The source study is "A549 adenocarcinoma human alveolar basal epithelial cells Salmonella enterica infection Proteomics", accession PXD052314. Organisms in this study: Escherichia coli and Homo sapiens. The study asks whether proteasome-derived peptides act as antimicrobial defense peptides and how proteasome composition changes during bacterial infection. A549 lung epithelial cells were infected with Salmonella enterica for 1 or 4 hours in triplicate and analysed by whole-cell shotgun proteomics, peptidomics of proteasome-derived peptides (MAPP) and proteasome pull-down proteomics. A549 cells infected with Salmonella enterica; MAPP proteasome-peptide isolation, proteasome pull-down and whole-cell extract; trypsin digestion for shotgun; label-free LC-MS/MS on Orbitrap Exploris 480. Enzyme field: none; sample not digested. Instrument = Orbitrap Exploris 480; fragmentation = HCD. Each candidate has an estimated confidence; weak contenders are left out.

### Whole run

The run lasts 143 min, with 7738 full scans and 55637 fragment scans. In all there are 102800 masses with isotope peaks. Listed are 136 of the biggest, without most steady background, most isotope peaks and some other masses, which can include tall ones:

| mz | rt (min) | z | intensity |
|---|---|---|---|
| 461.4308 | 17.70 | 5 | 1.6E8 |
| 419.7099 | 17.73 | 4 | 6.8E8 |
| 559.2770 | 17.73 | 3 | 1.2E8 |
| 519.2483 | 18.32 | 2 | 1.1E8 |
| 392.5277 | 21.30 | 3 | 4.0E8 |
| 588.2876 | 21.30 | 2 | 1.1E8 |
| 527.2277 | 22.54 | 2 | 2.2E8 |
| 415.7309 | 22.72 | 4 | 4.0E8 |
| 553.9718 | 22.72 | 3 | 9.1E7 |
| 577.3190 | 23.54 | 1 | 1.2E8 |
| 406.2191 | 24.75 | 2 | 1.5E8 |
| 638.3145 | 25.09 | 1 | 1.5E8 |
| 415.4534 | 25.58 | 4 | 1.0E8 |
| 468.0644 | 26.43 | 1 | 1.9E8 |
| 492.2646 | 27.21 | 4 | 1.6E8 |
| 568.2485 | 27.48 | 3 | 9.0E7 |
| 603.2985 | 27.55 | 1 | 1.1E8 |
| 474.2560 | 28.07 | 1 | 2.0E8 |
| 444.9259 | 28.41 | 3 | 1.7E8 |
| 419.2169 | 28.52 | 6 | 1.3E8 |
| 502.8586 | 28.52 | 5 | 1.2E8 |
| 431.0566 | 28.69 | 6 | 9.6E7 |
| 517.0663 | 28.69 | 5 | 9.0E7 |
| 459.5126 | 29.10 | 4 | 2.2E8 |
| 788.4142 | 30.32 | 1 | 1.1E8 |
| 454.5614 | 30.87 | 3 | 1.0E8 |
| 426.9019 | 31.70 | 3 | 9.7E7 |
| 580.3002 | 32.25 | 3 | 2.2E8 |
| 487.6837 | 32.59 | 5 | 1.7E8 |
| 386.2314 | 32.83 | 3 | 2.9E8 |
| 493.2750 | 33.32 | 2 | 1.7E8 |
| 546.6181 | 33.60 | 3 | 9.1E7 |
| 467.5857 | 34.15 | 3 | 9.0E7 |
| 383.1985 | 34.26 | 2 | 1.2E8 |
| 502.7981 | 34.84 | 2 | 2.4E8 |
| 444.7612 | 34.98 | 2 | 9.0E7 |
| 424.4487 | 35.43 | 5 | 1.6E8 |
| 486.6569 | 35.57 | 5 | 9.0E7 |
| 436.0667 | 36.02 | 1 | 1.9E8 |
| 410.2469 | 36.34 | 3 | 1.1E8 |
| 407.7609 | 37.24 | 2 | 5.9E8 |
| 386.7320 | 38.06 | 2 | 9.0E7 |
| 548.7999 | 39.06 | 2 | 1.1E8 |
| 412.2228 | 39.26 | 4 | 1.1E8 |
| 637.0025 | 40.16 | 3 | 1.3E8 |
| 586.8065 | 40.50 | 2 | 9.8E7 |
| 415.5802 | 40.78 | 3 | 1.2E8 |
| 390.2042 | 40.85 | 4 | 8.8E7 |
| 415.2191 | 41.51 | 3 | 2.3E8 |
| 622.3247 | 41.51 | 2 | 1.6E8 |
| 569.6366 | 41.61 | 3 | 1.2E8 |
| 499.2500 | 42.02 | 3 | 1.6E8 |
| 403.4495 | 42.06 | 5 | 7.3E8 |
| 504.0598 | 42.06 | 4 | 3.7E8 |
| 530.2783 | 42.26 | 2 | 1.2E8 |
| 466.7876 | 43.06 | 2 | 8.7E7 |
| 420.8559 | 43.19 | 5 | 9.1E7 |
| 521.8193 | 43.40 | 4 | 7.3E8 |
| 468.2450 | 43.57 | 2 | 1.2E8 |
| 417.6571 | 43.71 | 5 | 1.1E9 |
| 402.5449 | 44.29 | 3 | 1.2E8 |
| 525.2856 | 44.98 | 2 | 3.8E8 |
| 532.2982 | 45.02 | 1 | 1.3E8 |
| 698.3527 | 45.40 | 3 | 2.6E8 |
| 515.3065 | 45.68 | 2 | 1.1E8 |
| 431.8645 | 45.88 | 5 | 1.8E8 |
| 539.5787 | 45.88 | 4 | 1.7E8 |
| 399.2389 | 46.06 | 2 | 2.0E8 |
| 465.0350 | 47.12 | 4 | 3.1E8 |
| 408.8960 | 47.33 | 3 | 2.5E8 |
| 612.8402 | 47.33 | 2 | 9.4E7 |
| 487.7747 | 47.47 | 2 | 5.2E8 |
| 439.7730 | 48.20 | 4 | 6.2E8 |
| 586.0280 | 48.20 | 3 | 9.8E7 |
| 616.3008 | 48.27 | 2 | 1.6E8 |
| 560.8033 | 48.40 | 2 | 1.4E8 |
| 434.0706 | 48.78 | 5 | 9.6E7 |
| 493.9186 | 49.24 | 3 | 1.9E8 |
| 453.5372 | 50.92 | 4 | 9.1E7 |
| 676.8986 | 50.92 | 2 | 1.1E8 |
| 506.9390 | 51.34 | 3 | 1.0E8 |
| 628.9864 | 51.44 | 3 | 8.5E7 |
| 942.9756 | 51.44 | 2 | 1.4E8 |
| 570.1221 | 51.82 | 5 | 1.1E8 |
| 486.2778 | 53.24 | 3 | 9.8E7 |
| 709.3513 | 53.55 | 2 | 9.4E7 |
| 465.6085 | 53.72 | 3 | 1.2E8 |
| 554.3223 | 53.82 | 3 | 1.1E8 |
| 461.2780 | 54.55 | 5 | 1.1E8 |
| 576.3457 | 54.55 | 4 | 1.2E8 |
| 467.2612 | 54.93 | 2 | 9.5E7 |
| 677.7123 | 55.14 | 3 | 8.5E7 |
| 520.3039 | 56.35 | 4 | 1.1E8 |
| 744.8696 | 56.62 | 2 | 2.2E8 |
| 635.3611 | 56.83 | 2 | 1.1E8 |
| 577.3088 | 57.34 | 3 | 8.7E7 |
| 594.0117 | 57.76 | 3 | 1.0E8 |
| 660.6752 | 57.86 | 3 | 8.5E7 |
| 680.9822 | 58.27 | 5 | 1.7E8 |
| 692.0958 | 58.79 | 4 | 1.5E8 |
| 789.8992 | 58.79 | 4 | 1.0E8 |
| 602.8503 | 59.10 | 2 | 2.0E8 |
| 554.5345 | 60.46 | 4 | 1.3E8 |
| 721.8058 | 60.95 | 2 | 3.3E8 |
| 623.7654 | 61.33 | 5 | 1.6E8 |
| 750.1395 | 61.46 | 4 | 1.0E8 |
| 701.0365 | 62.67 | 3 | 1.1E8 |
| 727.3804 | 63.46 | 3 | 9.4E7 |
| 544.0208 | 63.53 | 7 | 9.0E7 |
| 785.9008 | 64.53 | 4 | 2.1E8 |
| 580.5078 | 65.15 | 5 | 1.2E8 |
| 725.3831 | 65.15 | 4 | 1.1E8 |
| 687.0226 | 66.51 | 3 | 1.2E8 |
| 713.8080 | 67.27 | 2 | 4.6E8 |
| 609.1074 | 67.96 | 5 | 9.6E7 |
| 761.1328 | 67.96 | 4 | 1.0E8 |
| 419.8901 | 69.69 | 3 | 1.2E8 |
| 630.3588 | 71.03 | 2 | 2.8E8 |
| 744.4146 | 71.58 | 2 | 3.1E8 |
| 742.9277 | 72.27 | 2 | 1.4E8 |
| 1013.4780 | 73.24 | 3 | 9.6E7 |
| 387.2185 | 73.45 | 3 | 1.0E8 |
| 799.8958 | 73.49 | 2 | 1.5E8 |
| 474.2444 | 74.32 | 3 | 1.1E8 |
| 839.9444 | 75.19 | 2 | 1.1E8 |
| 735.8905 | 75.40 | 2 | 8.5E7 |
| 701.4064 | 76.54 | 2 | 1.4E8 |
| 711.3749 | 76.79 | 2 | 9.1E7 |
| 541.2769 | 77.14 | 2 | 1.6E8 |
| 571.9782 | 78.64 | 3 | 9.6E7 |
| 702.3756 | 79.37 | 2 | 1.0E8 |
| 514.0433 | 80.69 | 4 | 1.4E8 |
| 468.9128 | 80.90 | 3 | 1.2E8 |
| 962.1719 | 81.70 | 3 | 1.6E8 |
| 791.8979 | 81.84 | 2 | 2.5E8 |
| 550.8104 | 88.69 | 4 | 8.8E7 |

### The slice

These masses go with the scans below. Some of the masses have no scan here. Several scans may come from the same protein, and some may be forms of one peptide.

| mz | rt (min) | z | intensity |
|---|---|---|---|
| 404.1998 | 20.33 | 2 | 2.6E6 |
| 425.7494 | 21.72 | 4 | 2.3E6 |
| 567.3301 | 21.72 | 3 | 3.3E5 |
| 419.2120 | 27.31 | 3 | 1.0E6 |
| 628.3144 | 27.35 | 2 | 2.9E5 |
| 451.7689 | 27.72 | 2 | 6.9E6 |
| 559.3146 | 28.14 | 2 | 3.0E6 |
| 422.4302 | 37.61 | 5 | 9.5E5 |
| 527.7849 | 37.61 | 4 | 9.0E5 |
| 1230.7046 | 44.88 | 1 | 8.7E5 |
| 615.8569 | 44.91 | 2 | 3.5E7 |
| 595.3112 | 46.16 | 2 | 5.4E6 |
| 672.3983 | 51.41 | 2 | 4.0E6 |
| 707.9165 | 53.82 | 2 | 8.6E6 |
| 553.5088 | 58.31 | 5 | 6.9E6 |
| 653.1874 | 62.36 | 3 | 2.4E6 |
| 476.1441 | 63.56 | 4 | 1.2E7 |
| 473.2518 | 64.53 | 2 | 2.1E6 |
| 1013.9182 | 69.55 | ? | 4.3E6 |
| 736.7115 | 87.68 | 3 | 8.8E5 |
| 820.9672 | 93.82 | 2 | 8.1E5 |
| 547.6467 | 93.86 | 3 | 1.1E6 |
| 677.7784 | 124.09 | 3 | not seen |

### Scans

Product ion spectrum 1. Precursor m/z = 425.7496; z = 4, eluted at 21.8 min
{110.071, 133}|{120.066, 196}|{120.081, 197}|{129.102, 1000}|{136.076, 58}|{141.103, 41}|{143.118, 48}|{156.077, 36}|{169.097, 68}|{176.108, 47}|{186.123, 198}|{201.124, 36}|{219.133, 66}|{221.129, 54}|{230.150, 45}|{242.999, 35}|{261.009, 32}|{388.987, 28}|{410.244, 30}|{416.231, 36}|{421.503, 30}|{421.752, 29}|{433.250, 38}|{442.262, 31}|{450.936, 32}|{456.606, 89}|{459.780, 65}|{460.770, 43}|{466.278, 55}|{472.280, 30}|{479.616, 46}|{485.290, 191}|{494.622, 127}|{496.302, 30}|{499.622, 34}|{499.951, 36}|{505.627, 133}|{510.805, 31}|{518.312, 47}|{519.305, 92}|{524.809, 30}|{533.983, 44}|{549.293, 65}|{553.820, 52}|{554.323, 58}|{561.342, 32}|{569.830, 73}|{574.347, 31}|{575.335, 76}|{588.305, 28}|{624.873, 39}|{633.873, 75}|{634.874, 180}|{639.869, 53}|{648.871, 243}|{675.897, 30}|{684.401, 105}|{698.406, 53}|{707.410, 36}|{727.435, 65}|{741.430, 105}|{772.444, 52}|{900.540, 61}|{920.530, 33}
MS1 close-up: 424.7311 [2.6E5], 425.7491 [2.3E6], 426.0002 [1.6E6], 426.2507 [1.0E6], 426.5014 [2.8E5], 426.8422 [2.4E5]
Top candidate: GKFTKTHKFRLHVT
Match probability: 0.99
Ions assigned: 186.123 -> b2, 120.081 -> imm. F, 120.066 -> y1, 110.071 -> imm. H, 505.627 -> y12+++, 494.622 -> b12+++, 684.401 -> y11++, 741.430 -> b12++, 519.305 -> y8++, 456.606 -> y11+++, 633.873 -> y10++, 569.830 -> y9++, 169.097 -> b2-NH3, 219.133 -> y2, 900.540 -> y7, 554.323 -> int FRLH, 772.444 -> y6, 624.873 -> y10-H2O++, 201.124 -> y2-H2O, 416.231 -> b4-H2O, 442.262 -> y7-NH3++, 675.897 -> y11-NH3++

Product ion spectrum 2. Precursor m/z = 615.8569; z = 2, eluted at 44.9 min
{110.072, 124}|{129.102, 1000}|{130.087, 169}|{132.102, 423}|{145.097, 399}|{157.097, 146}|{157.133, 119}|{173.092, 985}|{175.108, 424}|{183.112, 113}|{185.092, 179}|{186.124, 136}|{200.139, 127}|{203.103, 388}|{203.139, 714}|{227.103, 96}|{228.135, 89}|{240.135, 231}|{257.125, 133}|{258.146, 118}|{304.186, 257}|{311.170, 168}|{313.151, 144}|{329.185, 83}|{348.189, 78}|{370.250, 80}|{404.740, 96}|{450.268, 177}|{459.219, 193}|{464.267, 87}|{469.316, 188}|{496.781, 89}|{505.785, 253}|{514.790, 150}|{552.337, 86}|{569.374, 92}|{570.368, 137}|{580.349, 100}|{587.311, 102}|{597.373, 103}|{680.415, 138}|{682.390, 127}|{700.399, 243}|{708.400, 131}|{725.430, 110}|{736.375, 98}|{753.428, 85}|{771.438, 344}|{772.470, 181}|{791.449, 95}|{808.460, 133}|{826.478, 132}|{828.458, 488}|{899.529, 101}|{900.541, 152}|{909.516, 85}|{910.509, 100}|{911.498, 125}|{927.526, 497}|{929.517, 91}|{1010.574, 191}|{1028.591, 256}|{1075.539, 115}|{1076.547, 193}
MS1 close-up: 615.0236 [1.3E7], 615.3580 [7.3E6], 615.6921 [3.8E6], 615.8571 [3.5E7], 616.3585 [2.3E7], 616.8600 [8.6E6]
Top candidate: TTQQKLAGVTAL
Match probability: 0.99
Ions assigned: 129.102 -> int GV-CO, 173.092 -> int TA, 203.139 -> y2, 927.526 -> b9, 828.458 -> b8, 175.108 -> a2, 132.102 -> y1, 145.097 -> int TA-CO, 203.103 -> b2, 771.438 -> b7, 304.186 -> y3, 505.785 -> b10-H2O++, 700.399 -> b6, 240.135 -> int GVT-H2O, 459.219 -> b4, 185.092 -> b2-H2O, 514.790 -> b10++, 157.097 -> int GV, 313.151 -> b3-H2O, 257.125 -> int QQ, 682.390 -> b6-H2O, 258.146 -> int GVT, 587.311 -> b5, 899.529 -> a9, 228.135 -> int AGV, 464.267 -> b9++, 909.516 -> b9-H2O, 753.428 -> b7-H2O

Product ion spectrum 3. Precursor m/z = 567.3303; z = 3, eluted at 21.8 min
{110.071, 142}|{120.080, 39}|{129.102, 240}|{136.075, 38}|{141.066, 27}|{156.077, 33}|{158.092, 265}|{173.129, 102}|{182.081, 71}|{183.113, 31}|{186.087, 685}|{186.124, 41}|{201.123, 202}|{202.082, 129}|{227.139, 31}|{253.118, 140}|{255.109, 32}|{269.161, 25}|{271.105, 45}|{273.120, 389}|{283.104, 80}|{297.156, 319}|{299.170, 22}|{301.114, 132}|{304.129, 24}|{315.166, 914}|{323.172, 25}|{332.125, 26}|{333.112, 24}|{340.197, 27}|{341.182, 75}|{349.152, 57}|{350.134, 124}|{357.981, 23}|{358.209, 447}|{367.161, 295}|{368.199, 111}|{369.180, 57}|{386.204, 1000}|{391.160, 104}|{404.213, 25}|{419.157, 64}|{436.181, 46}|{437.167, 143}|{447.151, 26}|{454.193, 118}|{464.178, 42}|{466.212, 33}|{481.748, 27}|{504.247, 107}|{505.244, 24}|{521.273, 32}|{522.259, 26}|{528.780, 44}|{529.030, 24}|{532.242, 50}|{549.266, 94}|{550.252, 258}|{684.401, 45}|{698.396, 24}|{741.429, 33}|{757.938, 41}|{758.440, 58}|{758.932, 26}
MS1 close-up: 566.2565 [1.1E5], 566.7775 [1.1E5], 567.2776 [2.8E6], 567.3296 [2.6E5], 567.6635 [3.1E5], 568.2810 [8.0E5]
Same neutral mass as scan 1, in a different charge state and at about the same time. Shared peaks include scan 1's b2, b12++ and y11++.
Top candidate: GKFTKTHKFRLHVT
Match probability: 0.60
Ions assigned: 158.092 -> b3-H2O++, 201.123 -> y2-H2O, 110.071 -> imm. H, 758.440 -> y12++ 13C, 684.401 -> y11++, 757.938 -> y12++, 186.124 -> b2, 120.080 -> imm. F, 741.429 -> b12++

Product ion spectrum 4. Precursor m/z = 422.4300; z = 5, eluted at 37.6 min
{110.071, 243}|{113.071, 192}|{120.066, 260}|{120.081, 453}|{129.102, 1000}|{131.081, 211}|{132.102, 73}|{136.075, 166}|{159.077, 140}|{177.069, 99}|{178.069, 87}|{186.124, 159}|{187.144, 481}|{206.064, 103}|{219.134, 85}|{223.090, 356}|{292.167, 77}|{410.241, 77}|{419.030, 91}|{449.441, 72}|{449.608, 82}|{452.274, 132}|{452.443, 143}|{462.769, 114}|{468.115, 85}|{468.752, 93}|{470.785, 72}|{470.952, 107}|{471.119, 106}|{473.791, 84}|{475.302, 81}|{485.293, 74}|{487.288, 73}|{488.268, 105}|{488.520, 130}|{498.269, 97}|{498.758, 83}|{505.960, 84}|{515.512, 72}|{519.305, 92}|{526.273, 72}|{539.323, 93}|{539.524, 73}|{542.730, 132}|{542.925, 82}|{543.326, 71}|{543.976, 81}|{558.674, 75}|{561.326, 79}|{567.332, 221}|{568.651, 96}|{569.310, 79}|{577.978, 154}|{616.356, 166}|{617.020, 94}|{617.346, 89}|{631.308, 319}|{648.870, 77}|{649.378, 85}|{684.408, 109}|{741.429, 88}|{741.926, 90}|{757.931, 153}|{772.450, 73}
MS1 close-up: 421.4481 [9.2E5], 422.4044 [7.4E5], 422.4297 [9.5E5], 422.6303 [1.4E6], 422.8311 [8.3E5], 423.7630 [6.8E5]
Against scan 1, the neutral mass is about 408.14 Da heavier. Shared peaks include scan 1's y1, y2, y6, y8++ and y11++.
Top candidate: GTCFGKFTKTHKFRLHVT
Match probability: 0.99
Ions assigned: 120.081 -> imm. F, 120.066 -> y1, 110.071 -> imm. H, 567.332 -> y14+++, 131.081 -> a2, 616.356 -> y15+++, 757.931 -> y12++, 159.077 -> b2, 684.408 -> y11++, 519.305 -> y8++, 419.030 -> parent-NH3^5, 219.134 -> y2, 772.450 -> y6

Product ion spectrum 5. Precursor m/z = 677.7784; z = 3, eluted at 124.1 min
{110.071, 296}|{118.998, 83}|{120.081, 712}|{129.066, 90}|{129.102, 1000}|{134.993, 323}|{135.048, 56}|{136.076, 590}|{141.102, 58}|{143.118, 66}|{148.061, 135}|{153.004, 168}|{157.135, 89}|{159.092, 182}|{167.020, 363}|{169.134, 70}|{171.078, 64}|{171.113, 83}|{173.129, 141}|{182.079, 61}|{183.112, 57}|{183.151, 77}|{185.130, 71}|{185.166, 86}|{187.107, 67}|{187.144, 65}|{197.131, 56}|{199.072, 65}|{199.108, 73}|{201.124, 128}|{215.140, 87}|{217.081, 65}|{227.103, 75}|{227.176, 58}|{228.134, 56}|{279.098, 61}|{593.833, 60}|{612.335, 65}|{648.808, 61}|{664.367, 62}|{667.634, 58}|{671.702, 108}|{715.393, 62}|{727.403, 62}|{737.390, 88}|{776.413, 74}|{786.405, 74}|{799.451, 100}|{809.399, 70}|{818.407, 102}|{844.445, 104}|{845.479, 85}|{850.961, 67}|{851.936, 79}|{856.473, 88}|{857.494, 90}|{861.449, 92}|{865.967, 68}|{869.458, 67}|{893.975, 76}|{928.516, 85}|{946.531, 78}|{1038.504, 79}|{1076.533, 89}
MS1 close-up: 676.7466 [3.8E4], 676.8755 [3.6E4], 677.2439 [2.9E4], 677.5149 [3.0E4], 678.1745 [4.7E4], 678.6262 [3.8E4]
Top candidate: no reliable match

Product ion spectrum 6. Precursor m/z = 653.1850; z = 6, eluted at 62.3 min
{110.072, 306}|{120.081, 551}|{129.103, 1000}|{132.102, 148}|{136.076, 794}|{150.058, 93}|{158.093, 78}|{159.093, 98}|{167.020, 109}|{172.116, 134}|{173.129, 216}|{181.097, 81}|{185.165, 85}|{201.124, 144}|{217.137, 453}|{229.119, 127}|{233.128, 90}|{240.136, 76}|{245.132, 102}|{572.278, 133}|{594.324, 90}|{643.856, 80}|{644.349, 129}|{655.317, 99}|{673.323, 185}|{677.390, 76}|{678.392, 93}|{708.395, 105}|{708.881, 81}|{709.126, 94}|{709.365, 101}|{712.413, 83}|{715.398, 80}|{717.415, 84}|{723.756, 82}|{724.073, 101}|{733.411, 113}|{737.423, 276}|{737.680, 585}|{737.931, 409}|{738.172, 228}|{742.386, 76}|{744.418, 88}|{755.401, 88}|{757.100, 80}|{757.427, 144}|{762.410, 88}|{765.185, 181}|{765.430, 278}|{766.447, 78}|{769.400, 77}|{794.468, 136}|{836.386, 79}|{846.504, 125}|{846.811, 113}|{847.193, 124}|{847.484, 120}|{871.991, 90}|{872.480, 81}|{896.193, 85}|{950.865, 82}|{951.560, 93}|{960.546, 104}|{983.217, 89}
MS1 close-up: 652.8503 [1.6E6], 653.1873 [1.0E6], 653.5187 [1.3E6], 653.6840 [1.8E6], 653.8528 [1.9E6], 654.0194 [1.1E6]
Top candidate: no reliable match

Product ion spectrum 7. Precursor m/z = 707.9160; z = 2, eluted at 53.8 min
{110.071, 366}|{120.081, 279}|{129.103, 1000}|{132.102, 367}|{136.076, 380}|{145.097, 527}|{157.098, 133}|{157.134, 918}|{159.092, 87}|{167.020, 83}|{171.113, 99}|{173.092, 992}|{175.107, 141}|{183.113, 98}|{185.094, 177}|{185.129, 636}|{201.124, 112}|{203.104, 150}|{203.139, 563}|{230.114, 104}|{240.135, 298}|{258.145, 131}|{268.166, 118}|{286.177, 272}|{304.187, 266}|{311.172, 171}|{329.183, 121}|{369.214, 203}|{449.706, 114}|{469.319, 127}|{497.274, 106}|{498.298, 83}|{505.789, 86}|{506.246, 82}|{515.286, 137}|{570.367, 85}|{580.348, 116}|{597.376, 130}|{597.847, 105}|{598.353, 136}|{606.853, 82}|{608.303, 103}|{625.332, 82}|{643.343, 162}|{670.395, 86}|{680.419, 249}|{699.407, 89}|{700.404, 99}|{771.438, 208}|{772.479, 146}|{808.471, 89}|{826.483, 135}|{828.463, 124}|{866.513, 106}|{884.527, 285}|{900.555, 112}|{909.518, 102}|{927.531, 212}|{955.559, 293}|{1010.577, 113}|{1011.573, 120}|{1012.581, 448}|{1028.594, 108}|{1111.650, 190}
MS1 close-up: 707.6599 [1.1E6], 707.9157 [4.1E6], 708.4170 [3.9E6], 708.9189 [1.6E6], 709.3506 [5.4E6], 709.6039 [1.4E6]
Compared with scan 2, this peptide measures about 184.12 Da heavier. Shared peaks include scan 2's y1, y2 and y3. Moved by the same mass: that scan's b4 to 643.343 (b6 here), b5 to 771.438 (b7 here), b6 to 884.527 (b8 here), b7 to 955.559 (b9 here), b8 to 1012.581 (b10 here).
Top candidate: ALTTQQKLAGVTAL
Match probability: 0.99
Ions assigned: 129.103 -> int GV-CO, 173.092 -> int TA, 157.134 -> a2, 185.129 -> b2, 203.139 -> y2, 145.097 -> int TA-CO, 1012.581 -> b10, 132.102 -> y1, 240.135 -> int GVT-H2O, 955.559 -> b9, 884.527 -> b8, 286.177 -> b3, 304.187 -> y3, 771.438 -> b7, 369.214 -> b4-H2O, 1111.650 -> b11, 185.094 -> int TT-H2O, 643.343 -> b6, 203.104 -> int TT, 175.107 -> int TT-CO, 515.286 -> b5, 598.353 -> b12-H2O++ 13C, 157.098 -> int GV, 258.145 -> int GVT, 329.183 -> int AGVT, 268.166 -> b3-H2O, 900.555 -> y9, 201.124 -> int VT, 866.513 -> b8-H2O, 497.274 -> b5-H2O, 597.847 -> b12-H2O++, 230.114 -> int TQ, 183.113 -> int VT-H2O, 699.407 -> parent-NH3++, 625.332 -> b6-H2O, 606.853 -> b12++

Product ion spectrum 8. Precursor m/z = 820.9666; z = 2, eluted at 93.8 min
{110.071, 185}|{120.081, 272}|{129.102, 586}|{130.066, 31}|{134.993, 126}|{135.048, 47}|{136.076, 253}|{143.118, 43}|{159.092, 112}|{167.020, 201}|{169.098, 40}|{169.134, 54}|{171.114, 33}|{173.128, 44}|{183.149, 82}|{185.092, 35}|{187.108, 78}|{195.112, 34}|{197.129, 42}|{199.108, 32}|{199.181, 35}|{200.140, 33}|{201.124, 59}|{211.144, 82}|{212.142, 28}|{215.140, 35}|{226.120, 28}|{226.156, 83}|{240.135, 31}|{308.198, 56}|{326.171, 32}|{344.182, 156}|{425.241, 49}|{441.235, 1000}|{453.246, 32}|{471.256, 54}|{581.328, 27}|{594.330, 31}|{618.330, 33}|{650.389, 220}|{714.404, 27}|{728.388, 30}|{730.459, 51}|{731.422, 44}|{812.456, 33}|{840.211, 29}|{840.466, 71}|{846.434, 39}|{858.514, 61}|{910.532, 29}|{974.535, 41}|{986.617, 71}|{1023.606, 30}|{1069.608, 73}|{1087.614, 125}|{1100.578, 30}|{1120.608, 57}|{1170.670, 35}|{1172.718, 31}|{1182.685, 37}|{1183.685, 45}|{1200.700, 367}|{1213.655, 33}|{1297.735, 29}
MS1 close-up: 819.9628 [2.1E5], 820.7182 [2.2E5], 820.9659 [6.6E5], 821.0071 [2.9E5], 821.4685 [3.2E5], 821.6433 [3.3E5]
Top candidate: DVKQFIDKLLPPID
Match probability: 0.99
Ions assigned: 441.235 -> y4, 1200.700 -> b10, 120.081 -> imm. F, 344.182 -> y3, 1087.614 -> b9, 211.144 -> int LP, 183.149 -> int LP-CO, 187.108 -> a2, 1069.608 -> b9-H2O, 308.198 -> int LPP, 471.256 -> b4, 1183.685 -> b10-NH3, 731.422 -> b6, 974.535 -> b8, 846.434 -> b7, 1182.685 -> b10-H2O, 1170.670 -> y10, 195.112 -> int PP, 618.330 -> b5, 812.456 -> parent-NH3++, 453.246 -> b4-H2O, 326.171 -> b3-NH3, 1023.606 -> y9, 1297.735 -> b11, 910.532 -> y8

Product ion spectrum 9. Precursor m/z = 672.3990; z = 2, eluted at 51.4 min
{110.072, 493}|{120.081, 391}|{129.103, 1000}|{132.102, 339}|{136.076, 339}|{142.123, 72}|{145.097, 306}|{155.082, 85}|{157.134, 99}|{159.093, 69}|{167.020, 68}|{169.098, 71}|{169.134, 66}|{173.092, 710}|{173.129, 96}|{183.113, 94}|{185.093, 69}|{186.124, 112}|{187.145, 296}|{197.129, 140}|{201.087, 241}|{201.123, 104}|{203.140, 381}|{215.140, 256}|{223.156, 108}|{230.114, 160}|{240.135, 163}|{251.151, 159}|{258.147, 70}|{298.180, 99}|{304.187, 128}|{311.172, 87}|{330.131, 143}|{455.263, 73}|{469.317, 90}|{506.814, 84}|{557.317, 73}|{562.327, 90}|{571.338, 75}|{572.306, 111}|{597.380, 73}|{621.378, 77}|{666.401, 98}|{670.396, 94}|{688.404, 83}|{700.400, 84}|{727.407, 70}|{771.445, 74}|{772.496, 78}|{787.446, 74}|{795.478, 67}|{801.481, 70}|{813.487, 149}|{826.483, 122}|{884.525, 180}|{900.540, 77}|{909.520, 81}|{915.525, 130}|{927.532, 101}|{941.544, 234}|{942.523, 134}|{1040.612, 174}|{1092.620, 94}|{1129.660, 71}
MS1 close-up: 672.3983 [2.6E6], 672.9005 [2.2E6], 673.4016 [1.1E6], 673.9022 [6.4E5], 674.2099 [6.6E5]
Against scan 7, this peptide measures about 71.03 Da lighter. The peaks in common include that scan's y1, y2 and y3. Shifted by that mass: scan 7's b3 to 215.140 (b2 here), b6 to 572.306 (b5 here), b7 to 700.400 (b6 here), b8 to 813.487 (b7 here), b9 to 884.525 (b8 here).
Top candidate: LTTQQKLAGVTAL
Match probability: 0.99
Ions assigned: 203.140 -> y2, 132.102 -> y1, 187.145 -> a2, 215.140 -> b2, 941.544 -> b9, 884.525 -> b8, 1040.612 -> b10, 240.135 -> int GVT-H2O, 813.487 -> b7, 197.129 -> b2-H2O, 304.187 -> y3, 572.306 -> b5, 298.180 -> b3-H2O, 562.327 -> b11-H2O++, 700.400 -> b6, 772.496 -> y8, 571.338 -> b11++, 1129.660 -> y11, 258.147 -> int GVT, 795.478 -> b7-H2O

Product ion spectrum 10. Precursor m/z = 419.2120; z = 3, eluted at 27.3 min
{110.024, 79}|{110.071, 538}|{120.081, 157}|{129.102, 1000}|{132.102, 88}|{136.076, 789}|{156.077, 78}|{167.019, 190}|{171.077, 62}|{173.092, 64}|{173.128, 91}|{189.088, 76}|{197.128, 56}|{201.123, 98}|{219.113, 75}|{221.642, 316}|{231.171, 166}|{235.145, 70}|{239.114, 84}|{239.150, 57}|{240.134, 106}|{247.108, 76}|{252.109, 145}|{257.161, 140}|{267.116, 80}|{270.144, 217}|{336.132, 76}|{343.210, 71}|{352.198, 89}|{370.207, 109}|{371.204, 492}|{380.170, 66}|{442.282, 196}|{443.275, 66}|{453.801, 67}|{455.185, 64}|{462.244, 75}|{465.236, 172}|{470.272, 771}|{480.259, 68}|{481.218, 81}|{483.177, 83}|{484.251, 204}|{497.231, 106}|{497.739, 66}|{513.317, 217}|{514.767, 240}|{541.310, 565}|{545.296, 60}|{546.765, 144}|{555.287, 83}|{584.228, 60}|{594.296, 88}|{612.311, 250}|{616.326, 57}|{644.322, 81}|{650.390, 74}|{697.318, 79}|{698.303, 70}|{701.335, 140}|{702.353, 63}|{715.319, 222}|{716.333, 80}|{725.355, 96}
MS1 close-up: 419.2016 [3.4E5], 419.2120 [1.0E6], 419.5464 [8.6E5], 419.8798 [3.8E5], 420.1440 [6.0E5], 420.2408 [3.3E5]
Top candidate: VRDVACGANHTL
Match probability: 0.99
Ions assigned: 470.272 -> b4, 541.310 -> b5, 110.071 -> imm. H, 371.204 -> b3, 612.311 -> y6, 715.319 -> y7, 513.317 -> a5, 484.251 -> y4, 120.081 -> b2-NH3++, 701.335 -> b7, 370.207 -> y3, 352.198 -> y3-H2O, 594.296 -> y6-H2O, 132.102 -> y1, 555.287 -> y5, 644.322 -> b6, 343.210 -> a3, 380.170 -> int GANH, 616.326 -> a6, 239.150 -> b2-NH3

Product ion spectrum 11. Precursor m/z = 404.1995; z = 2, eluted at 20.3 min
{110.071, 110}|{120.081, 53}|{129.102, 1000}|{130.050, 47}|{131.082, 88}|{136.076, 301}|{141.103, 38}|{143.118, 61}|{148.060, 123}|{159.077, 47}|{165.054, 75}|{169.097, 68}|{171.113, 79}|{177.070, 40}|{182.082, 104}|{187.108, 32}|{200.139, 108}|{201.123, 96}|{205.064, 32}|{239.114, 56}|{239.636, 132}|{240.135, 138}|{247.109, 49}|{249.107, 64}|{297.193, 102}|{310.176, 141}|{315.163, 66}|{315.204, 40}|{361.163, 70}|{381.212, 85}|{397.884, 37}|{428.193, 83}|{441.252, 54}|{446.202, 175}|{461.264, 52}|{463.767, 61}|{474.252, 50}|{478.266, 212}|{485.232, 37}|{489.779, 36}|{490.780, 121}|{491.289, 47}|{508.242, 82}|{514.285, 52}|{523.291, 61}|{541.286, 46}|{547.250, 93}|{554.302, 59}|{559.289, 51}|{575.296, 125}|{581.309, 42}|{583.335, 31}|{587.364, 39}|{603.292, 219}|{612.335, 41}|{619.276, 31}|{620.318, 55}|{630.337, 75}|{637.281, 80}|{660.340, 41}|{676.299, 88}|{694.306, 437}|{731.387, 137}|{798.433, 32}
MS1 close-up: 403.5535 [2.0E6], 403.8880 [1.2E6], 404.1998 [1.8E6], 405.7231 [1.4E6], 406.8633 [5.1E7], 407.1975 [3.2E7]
Top candidate: LGEKMTE
Match probability: 0.85
Ions assigned: 694.306 -> y6, 148.060 -> y1, 676.299 -> y6-H2O, 508.242 -> y4, 637.281 -> y5, 171.113 -> b2, 249.107 -> y2, 143.118 -> a2, 559.289 -> b5, 130.050 -> y1-H2O, 541.286 -> b5-H2O, 660.340 -> b6, 619.276 -> y5-H2O
Likely co-fragmented peptide: TCRLEKPAKY, 3+, precursor 403.55. Ions: 182.082 -> y1, 205.064 -> b2, 310.176 -> y2, 361.163 -> b3, 381.212 -> y3, 474.252 -> b4, 478.266 -> y4, 603.292 -> b5, 731.387 -> b6

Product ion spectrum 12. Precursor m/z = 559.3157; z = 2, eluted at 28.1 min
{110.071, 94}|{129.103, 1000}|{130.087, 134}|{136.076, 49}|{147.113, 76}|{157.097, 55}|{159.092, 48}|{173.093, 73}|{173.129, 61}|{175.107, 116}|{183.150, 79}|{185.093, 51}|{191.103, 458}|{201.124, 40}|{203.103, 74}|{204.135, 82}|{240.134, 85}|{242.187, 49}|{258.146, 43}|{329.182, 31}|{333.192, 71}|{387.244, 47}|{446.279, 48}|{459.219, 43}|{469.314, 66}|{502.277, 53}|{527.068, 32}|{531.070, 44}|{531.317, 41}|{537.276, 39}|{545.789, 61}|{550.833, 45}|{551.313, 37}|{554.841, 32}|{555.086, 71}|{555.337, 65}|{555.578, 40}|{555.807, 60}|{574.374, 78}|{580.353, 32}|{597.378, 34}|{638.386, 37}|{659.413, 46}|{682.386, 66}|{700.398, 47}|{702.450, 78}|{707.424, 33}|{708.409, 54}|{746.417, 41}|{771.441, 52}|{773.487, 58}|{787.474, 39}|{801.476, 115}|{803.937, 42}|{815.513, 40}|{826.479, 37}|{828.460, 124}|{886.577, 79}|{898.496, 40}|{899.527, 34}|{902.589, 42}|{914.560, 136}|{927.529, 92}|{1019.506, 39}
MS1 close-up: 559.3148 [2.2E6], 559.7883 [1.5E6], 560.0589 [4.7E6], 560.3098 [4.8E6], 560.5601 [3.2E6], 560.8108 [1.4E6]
Against scan 2, the neutral mass is about 113.08 Da lighter. The peaks in common include that scan's b2, b4, b6, b7, b8 and b9. Moved by the same mass: that scan's y3 to 191.103 (y2 here).
Top candidate: TTQQKLAGVTA
Match probability: 0.99
Ions assigned: 191.103 -> y2, 828.460 -> b8, 175.107 -> a2, 927.529 -> b9, 240.134 -> int GVT-H2O, 203.103 -> b2, 173.093 -> y2-H2O, 682.386 -> b6-H2O, 771.441 -> b7, 185.093 -> b2-H2O, 700.398 -> b6, 659.413 -> y7, 258.146 -> int GVT, 459.219 -> b4, 531.317 -> y6, 898.496 -> y9-NH3, 787.474 -> y8, 329.182 -> y4-H2O

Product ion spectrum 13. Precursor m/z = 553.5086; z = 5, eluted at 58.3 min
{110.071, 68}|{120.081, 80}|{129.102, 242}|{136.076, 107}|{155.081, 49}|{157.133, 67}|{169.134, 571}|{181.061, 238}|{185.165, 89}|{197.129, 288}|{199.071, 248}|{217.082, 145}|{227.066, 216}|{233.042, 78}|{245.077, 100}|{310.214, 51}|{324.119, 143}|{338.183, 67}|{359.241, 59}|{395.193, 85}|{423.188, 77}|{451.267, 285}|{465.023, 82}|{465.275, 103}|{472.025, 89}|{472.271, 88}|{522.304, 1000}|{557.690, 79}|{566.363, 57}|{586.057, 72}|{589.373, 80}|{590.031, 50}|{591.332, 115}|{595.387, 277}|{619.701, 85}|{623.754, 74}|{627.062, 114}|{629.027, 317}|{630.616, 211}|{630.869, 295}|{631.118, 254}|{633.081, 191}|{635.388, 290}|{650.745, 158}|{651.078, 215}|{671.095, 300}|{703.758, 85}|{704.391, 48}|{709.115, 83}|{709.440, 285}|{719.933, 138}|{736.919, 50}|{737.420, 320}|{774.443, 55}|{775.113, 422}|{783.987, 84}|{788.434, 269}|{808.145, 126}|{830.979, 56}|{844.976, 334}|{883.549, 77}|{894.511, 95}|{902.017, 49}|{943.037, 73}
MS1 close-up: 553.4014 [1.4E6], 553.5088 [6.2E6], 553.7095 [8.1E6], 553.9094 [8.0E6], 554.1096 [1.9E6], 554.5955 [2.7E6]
Top candidate: unknown

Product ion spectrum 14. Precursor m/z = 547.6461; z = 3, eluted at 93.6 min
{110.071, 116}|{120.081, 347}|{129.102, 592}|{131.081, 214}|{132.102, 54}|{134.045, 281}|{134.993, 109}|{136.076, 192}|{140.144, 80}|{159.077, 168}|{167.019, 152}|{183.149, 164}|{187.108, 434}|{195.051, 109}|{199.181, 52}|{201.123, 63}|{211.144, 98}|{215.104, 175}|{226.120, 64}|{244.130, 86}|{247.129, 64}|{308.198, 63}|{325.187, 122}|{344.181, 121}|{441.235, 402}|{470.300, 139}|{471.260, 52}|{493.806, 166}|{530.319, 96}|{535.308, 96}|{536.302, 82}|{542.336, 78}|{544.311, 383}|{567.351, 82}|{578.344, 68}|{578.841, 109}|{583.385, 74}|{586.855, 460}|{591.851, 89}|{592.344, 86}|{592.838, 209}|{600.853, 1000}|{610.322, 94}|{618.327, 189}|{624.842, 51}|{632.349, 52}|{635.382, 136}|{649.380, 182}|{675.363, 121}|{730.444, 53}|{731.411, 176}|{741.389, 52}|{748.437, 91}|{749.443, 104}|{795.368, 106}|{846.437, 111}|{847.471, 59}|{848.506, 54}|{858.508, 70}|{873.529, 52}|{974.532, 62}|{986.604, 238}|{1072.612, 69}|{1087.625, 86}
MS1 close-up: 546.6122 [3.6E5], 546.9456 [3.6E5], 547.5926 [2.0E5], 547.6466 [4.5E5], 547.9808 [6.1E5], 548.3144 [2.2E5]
The same neutral mass as scan 8, at another charge and at about the same time. Recurring here: that scan's b4, b5, b6, b7, b8, b9, y3 and y4.
Top candidate: DVKQFIDKLLPPID
Match probability: 0.99
Ions assigned: 600.853 -> b10++, 187.108 -> a2, 441.235 -> y4, 544.311 -> b9++, 120.081 -> imm. F, 134.045 -> y1, 618.327 -> b5, 649.380 -> b11++, 731.411 -> b6, 215.104 -> b2, 183.149 -> int LP-CO, 470.300 -> int IDKL, 325.187 -> b3-H2O, 344.181 -> y3, 846.437 -> b7, 211.144 -> int LP, 535.308 -> b9-H2O++, 591.851 -> b10-H2O++, 1087.625 -> b9, 244.130 -> int DK, 592.344 -> b10-NH3++, 247.129 -> y2, 308.198 -> int LPP, 974.532 -> b8, 471.260 -> b4

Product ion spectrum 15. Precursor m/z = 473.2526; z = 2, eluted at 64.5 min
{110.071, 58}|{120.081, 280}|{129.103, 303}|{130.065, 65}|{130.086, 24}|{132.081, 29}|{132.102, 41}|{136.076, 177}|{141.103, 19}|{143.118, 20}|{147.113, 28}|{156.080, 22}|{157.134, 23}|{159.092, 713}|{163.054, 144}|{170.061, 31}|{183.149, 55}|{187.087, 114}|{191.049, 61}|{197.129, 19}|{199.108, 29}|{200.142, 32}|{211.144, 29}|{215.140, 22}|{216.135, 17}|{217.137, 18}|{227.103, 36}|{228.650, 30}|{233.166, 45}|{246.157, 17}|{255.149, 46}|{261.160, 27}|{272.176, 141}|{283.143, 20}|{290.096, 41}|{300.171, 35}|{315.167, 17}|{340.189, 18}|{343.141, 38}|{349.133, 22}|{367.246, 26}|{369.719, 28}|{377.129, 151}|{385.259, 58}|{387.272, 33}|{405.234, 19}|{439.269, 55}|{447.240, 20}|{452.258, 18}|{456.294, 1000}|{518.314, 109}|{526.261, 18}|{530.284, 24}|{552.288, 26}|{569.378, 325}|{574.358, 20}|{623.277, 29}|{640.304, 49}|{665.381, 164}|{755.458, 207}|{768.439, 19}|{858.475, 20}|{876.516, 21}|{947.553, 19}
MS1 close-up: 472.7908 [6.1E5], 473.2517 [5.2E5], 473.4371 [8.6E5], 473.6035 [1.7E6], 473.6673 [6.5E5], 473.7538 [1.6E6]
Top candidate: SCWLPLRA
Match probability: 0.90
Ions assigned: 456.294 -> y4, 159.092 -> imm. W, 569.378 -> y5, 755.458 -> y6, 377.129 -> b3, 163.054 -> a2, 272.176 -> int WL-CO, 191.049 -> b2, 439.269 -> y4-NH3, 183.149 -> int LP-CO, 290.096 -> int CW, 300.171 -> int WL, 228.650 -> y4++, 211.144 -> int LP, 369.719 -> y6-NH3++, 367.246 -> int PLR, 349.133 -> a3, 858.475 -> y7, 246.157 -> y2

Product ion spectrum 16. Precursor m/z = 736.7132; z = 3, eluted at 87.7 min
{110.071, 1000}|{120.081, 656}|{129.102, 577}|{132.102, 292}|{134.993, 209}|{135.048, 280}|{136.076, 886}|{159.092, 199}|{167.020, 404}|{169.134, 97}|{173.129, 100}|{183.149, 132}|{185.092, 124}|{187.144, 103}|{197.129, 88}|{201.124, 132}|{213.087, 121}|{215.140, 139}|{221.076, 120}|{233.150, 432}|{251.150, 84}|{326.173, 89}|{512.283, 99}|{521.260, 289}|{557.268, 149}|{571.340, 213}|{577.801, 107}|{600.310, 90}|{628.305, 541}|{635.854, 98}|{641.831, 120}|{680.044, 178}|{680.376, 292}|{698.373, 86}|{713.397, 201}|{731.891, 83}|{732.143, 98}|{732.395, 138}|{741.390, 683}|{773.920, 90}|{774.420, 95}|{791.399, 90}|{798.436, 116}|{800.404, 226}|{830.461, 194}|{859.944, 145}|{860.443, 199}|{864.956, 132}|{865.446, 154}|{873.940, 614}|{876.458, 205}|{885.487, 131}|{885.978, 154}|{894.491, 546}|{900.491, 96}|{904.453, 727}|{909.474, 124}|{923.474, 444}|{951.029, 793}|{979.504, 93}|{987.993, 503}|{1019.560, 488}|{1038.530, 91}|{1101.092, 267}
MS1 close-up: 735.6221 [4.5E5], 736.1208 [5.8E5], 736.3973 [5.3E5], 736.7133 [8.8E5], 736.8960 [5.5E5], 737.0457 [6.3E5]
Top candidate: unassigned

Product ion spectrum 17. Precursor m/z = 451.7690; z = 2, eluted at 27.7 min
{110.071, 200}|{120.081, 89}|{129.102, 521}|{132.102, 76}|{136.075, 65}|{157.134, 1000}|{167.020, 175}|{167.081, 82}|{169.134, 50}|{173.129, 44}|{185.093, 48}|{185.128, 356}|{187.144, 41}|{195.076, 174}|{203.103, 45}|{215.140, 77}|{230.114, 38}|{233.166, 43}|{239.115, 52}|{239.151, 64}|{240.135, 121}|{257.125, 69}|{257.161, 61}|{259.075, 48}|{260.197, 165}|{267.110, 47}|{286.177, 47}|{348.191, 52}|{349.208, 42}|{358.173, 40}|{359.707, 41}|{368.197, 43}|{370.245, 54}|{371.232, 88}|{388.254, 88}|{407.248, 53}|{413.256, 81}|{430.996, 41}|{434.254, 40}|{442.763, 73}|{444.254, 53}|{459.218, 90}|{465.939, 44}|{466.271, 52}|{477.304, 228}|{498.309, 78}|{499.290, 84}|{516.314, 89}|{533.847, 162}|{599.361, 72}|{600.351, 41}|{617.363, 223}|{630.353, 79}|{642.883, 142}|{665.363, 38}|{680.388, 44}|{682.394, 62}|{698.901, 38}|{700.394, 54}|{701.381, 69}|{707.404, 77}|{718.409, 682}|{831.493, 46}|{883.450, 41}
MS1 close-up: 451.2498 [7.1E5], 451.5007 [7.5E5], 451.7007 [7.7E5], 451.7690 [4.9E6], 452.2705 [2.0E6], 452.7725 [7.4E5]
Compared with scan 7, the neutral mass is about 512.29 Da lighter. The peaks in common include that scan's b2, b3 and y1. Shifted by that mass: scan 7's y9 to 388.254 (y3 here).
Top candidate: ALTTQQKL
Match probability: 0.99
Ions assigned: 157.134 -> a2, 718.409 -> y6, 185.128 -> b2, 617.363 -> y5, 260.197 -> y2, 459.218 -> int TTQQ, 516.314 -> y4, 388.254 -> y3, 371.232 -> y3-NH3, 499.290 -> y4-NH3, 215.140 -> int LT, 132.102 -> y1, 442.763 -> parent-H2O++, 257.125 -> int QQ, 701.381 -> y6-NH3, 257.161 -> int QK, 370.245 -> y3-H2O, 700.394 -> y6-H2O, 407.248 -> y7-H2O++, 185.093 -> int TT-H2O, 286.177 -> b3, 831.493 -> y7, 203.103 -> int TT, 187.144 -> int LT-CO, 359.707 -> y6++, 358.173 -> int TQQ, 230.114 -> int TQ

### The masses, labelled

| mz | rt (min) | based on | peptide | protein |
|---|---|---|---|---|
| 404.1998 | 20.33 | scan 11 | LGEKMTE | - |
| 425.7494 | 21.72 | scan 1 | GKFTKTHKFRLHVT | NIP7 |
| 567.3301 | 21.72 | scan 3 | GKFTKTHKFRLHVT (uncertain) | NIP7, if the peptide is right |
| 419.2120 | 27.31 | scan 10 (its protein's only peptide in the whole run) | VRDVACGANHTL | RCC2 (rests on one peptide) |
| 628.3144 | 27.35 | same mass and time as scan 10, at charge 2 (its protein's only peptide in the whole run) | VRDVACGANHTL | RCC2 (rests on one peptide) |
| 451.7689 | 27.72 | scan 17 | ALTTQQKL | LYPLA1 |
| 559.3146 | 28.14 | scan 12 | TTQQKLAGVTA | LYPLA1 |
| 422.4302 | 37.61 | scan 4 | GTCFGKFTKTHKFRLHVT | NIP7 |
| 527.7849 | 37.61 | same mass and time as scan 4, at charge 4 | GTCFGKFTKTHKFRLHVT | NIP7 |
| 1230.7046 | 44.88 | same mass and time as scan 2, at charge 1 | TTQQKLAGVTAL | LYPLA1 |
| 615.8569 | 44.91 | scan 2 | TTQQKLAGVTAL | LYPLA1 |
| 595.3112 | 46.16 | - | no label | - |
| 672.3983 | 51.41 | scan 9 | LTTQQKLAGVTAL | LYPLA1 |
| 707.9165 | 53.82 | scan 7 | ALTTQQKLAGVTAL | LYPLA1 |
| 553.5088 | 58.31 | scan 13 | no label | - |
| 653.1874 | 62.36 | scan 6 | no label | - |
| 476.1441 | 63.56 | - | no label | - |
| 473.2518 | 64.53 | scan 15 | SCWLPLRA | LYPLA1 |
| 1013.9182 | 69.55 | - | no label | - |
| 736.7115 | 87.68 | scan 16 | no label | - |
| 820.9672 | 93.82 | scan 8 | DVKQFIDKLLPPID | LYPLA1 |
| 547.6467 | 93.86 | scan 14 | DVKQFIDKLLPPID | LYPLA1 |
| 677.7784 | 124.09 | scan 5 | no label | - |

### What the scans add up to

- Scans 1 and 4: 2 peptides of 60S ribosome subunit biogenesis protein NIP7 homolog (NIP7, Q9Y221). These scans cover residues 67-84 of its 180 residues. Scan 3 may belong here too.
- Scans 2, 7, 8, 9, 12, 14, 15 and 17: 7 peptides of Acyl-protein thioesterase 1 (LYPLA1, O75608). These scans cover residues 129-150 and 217-230 of its 230 residues.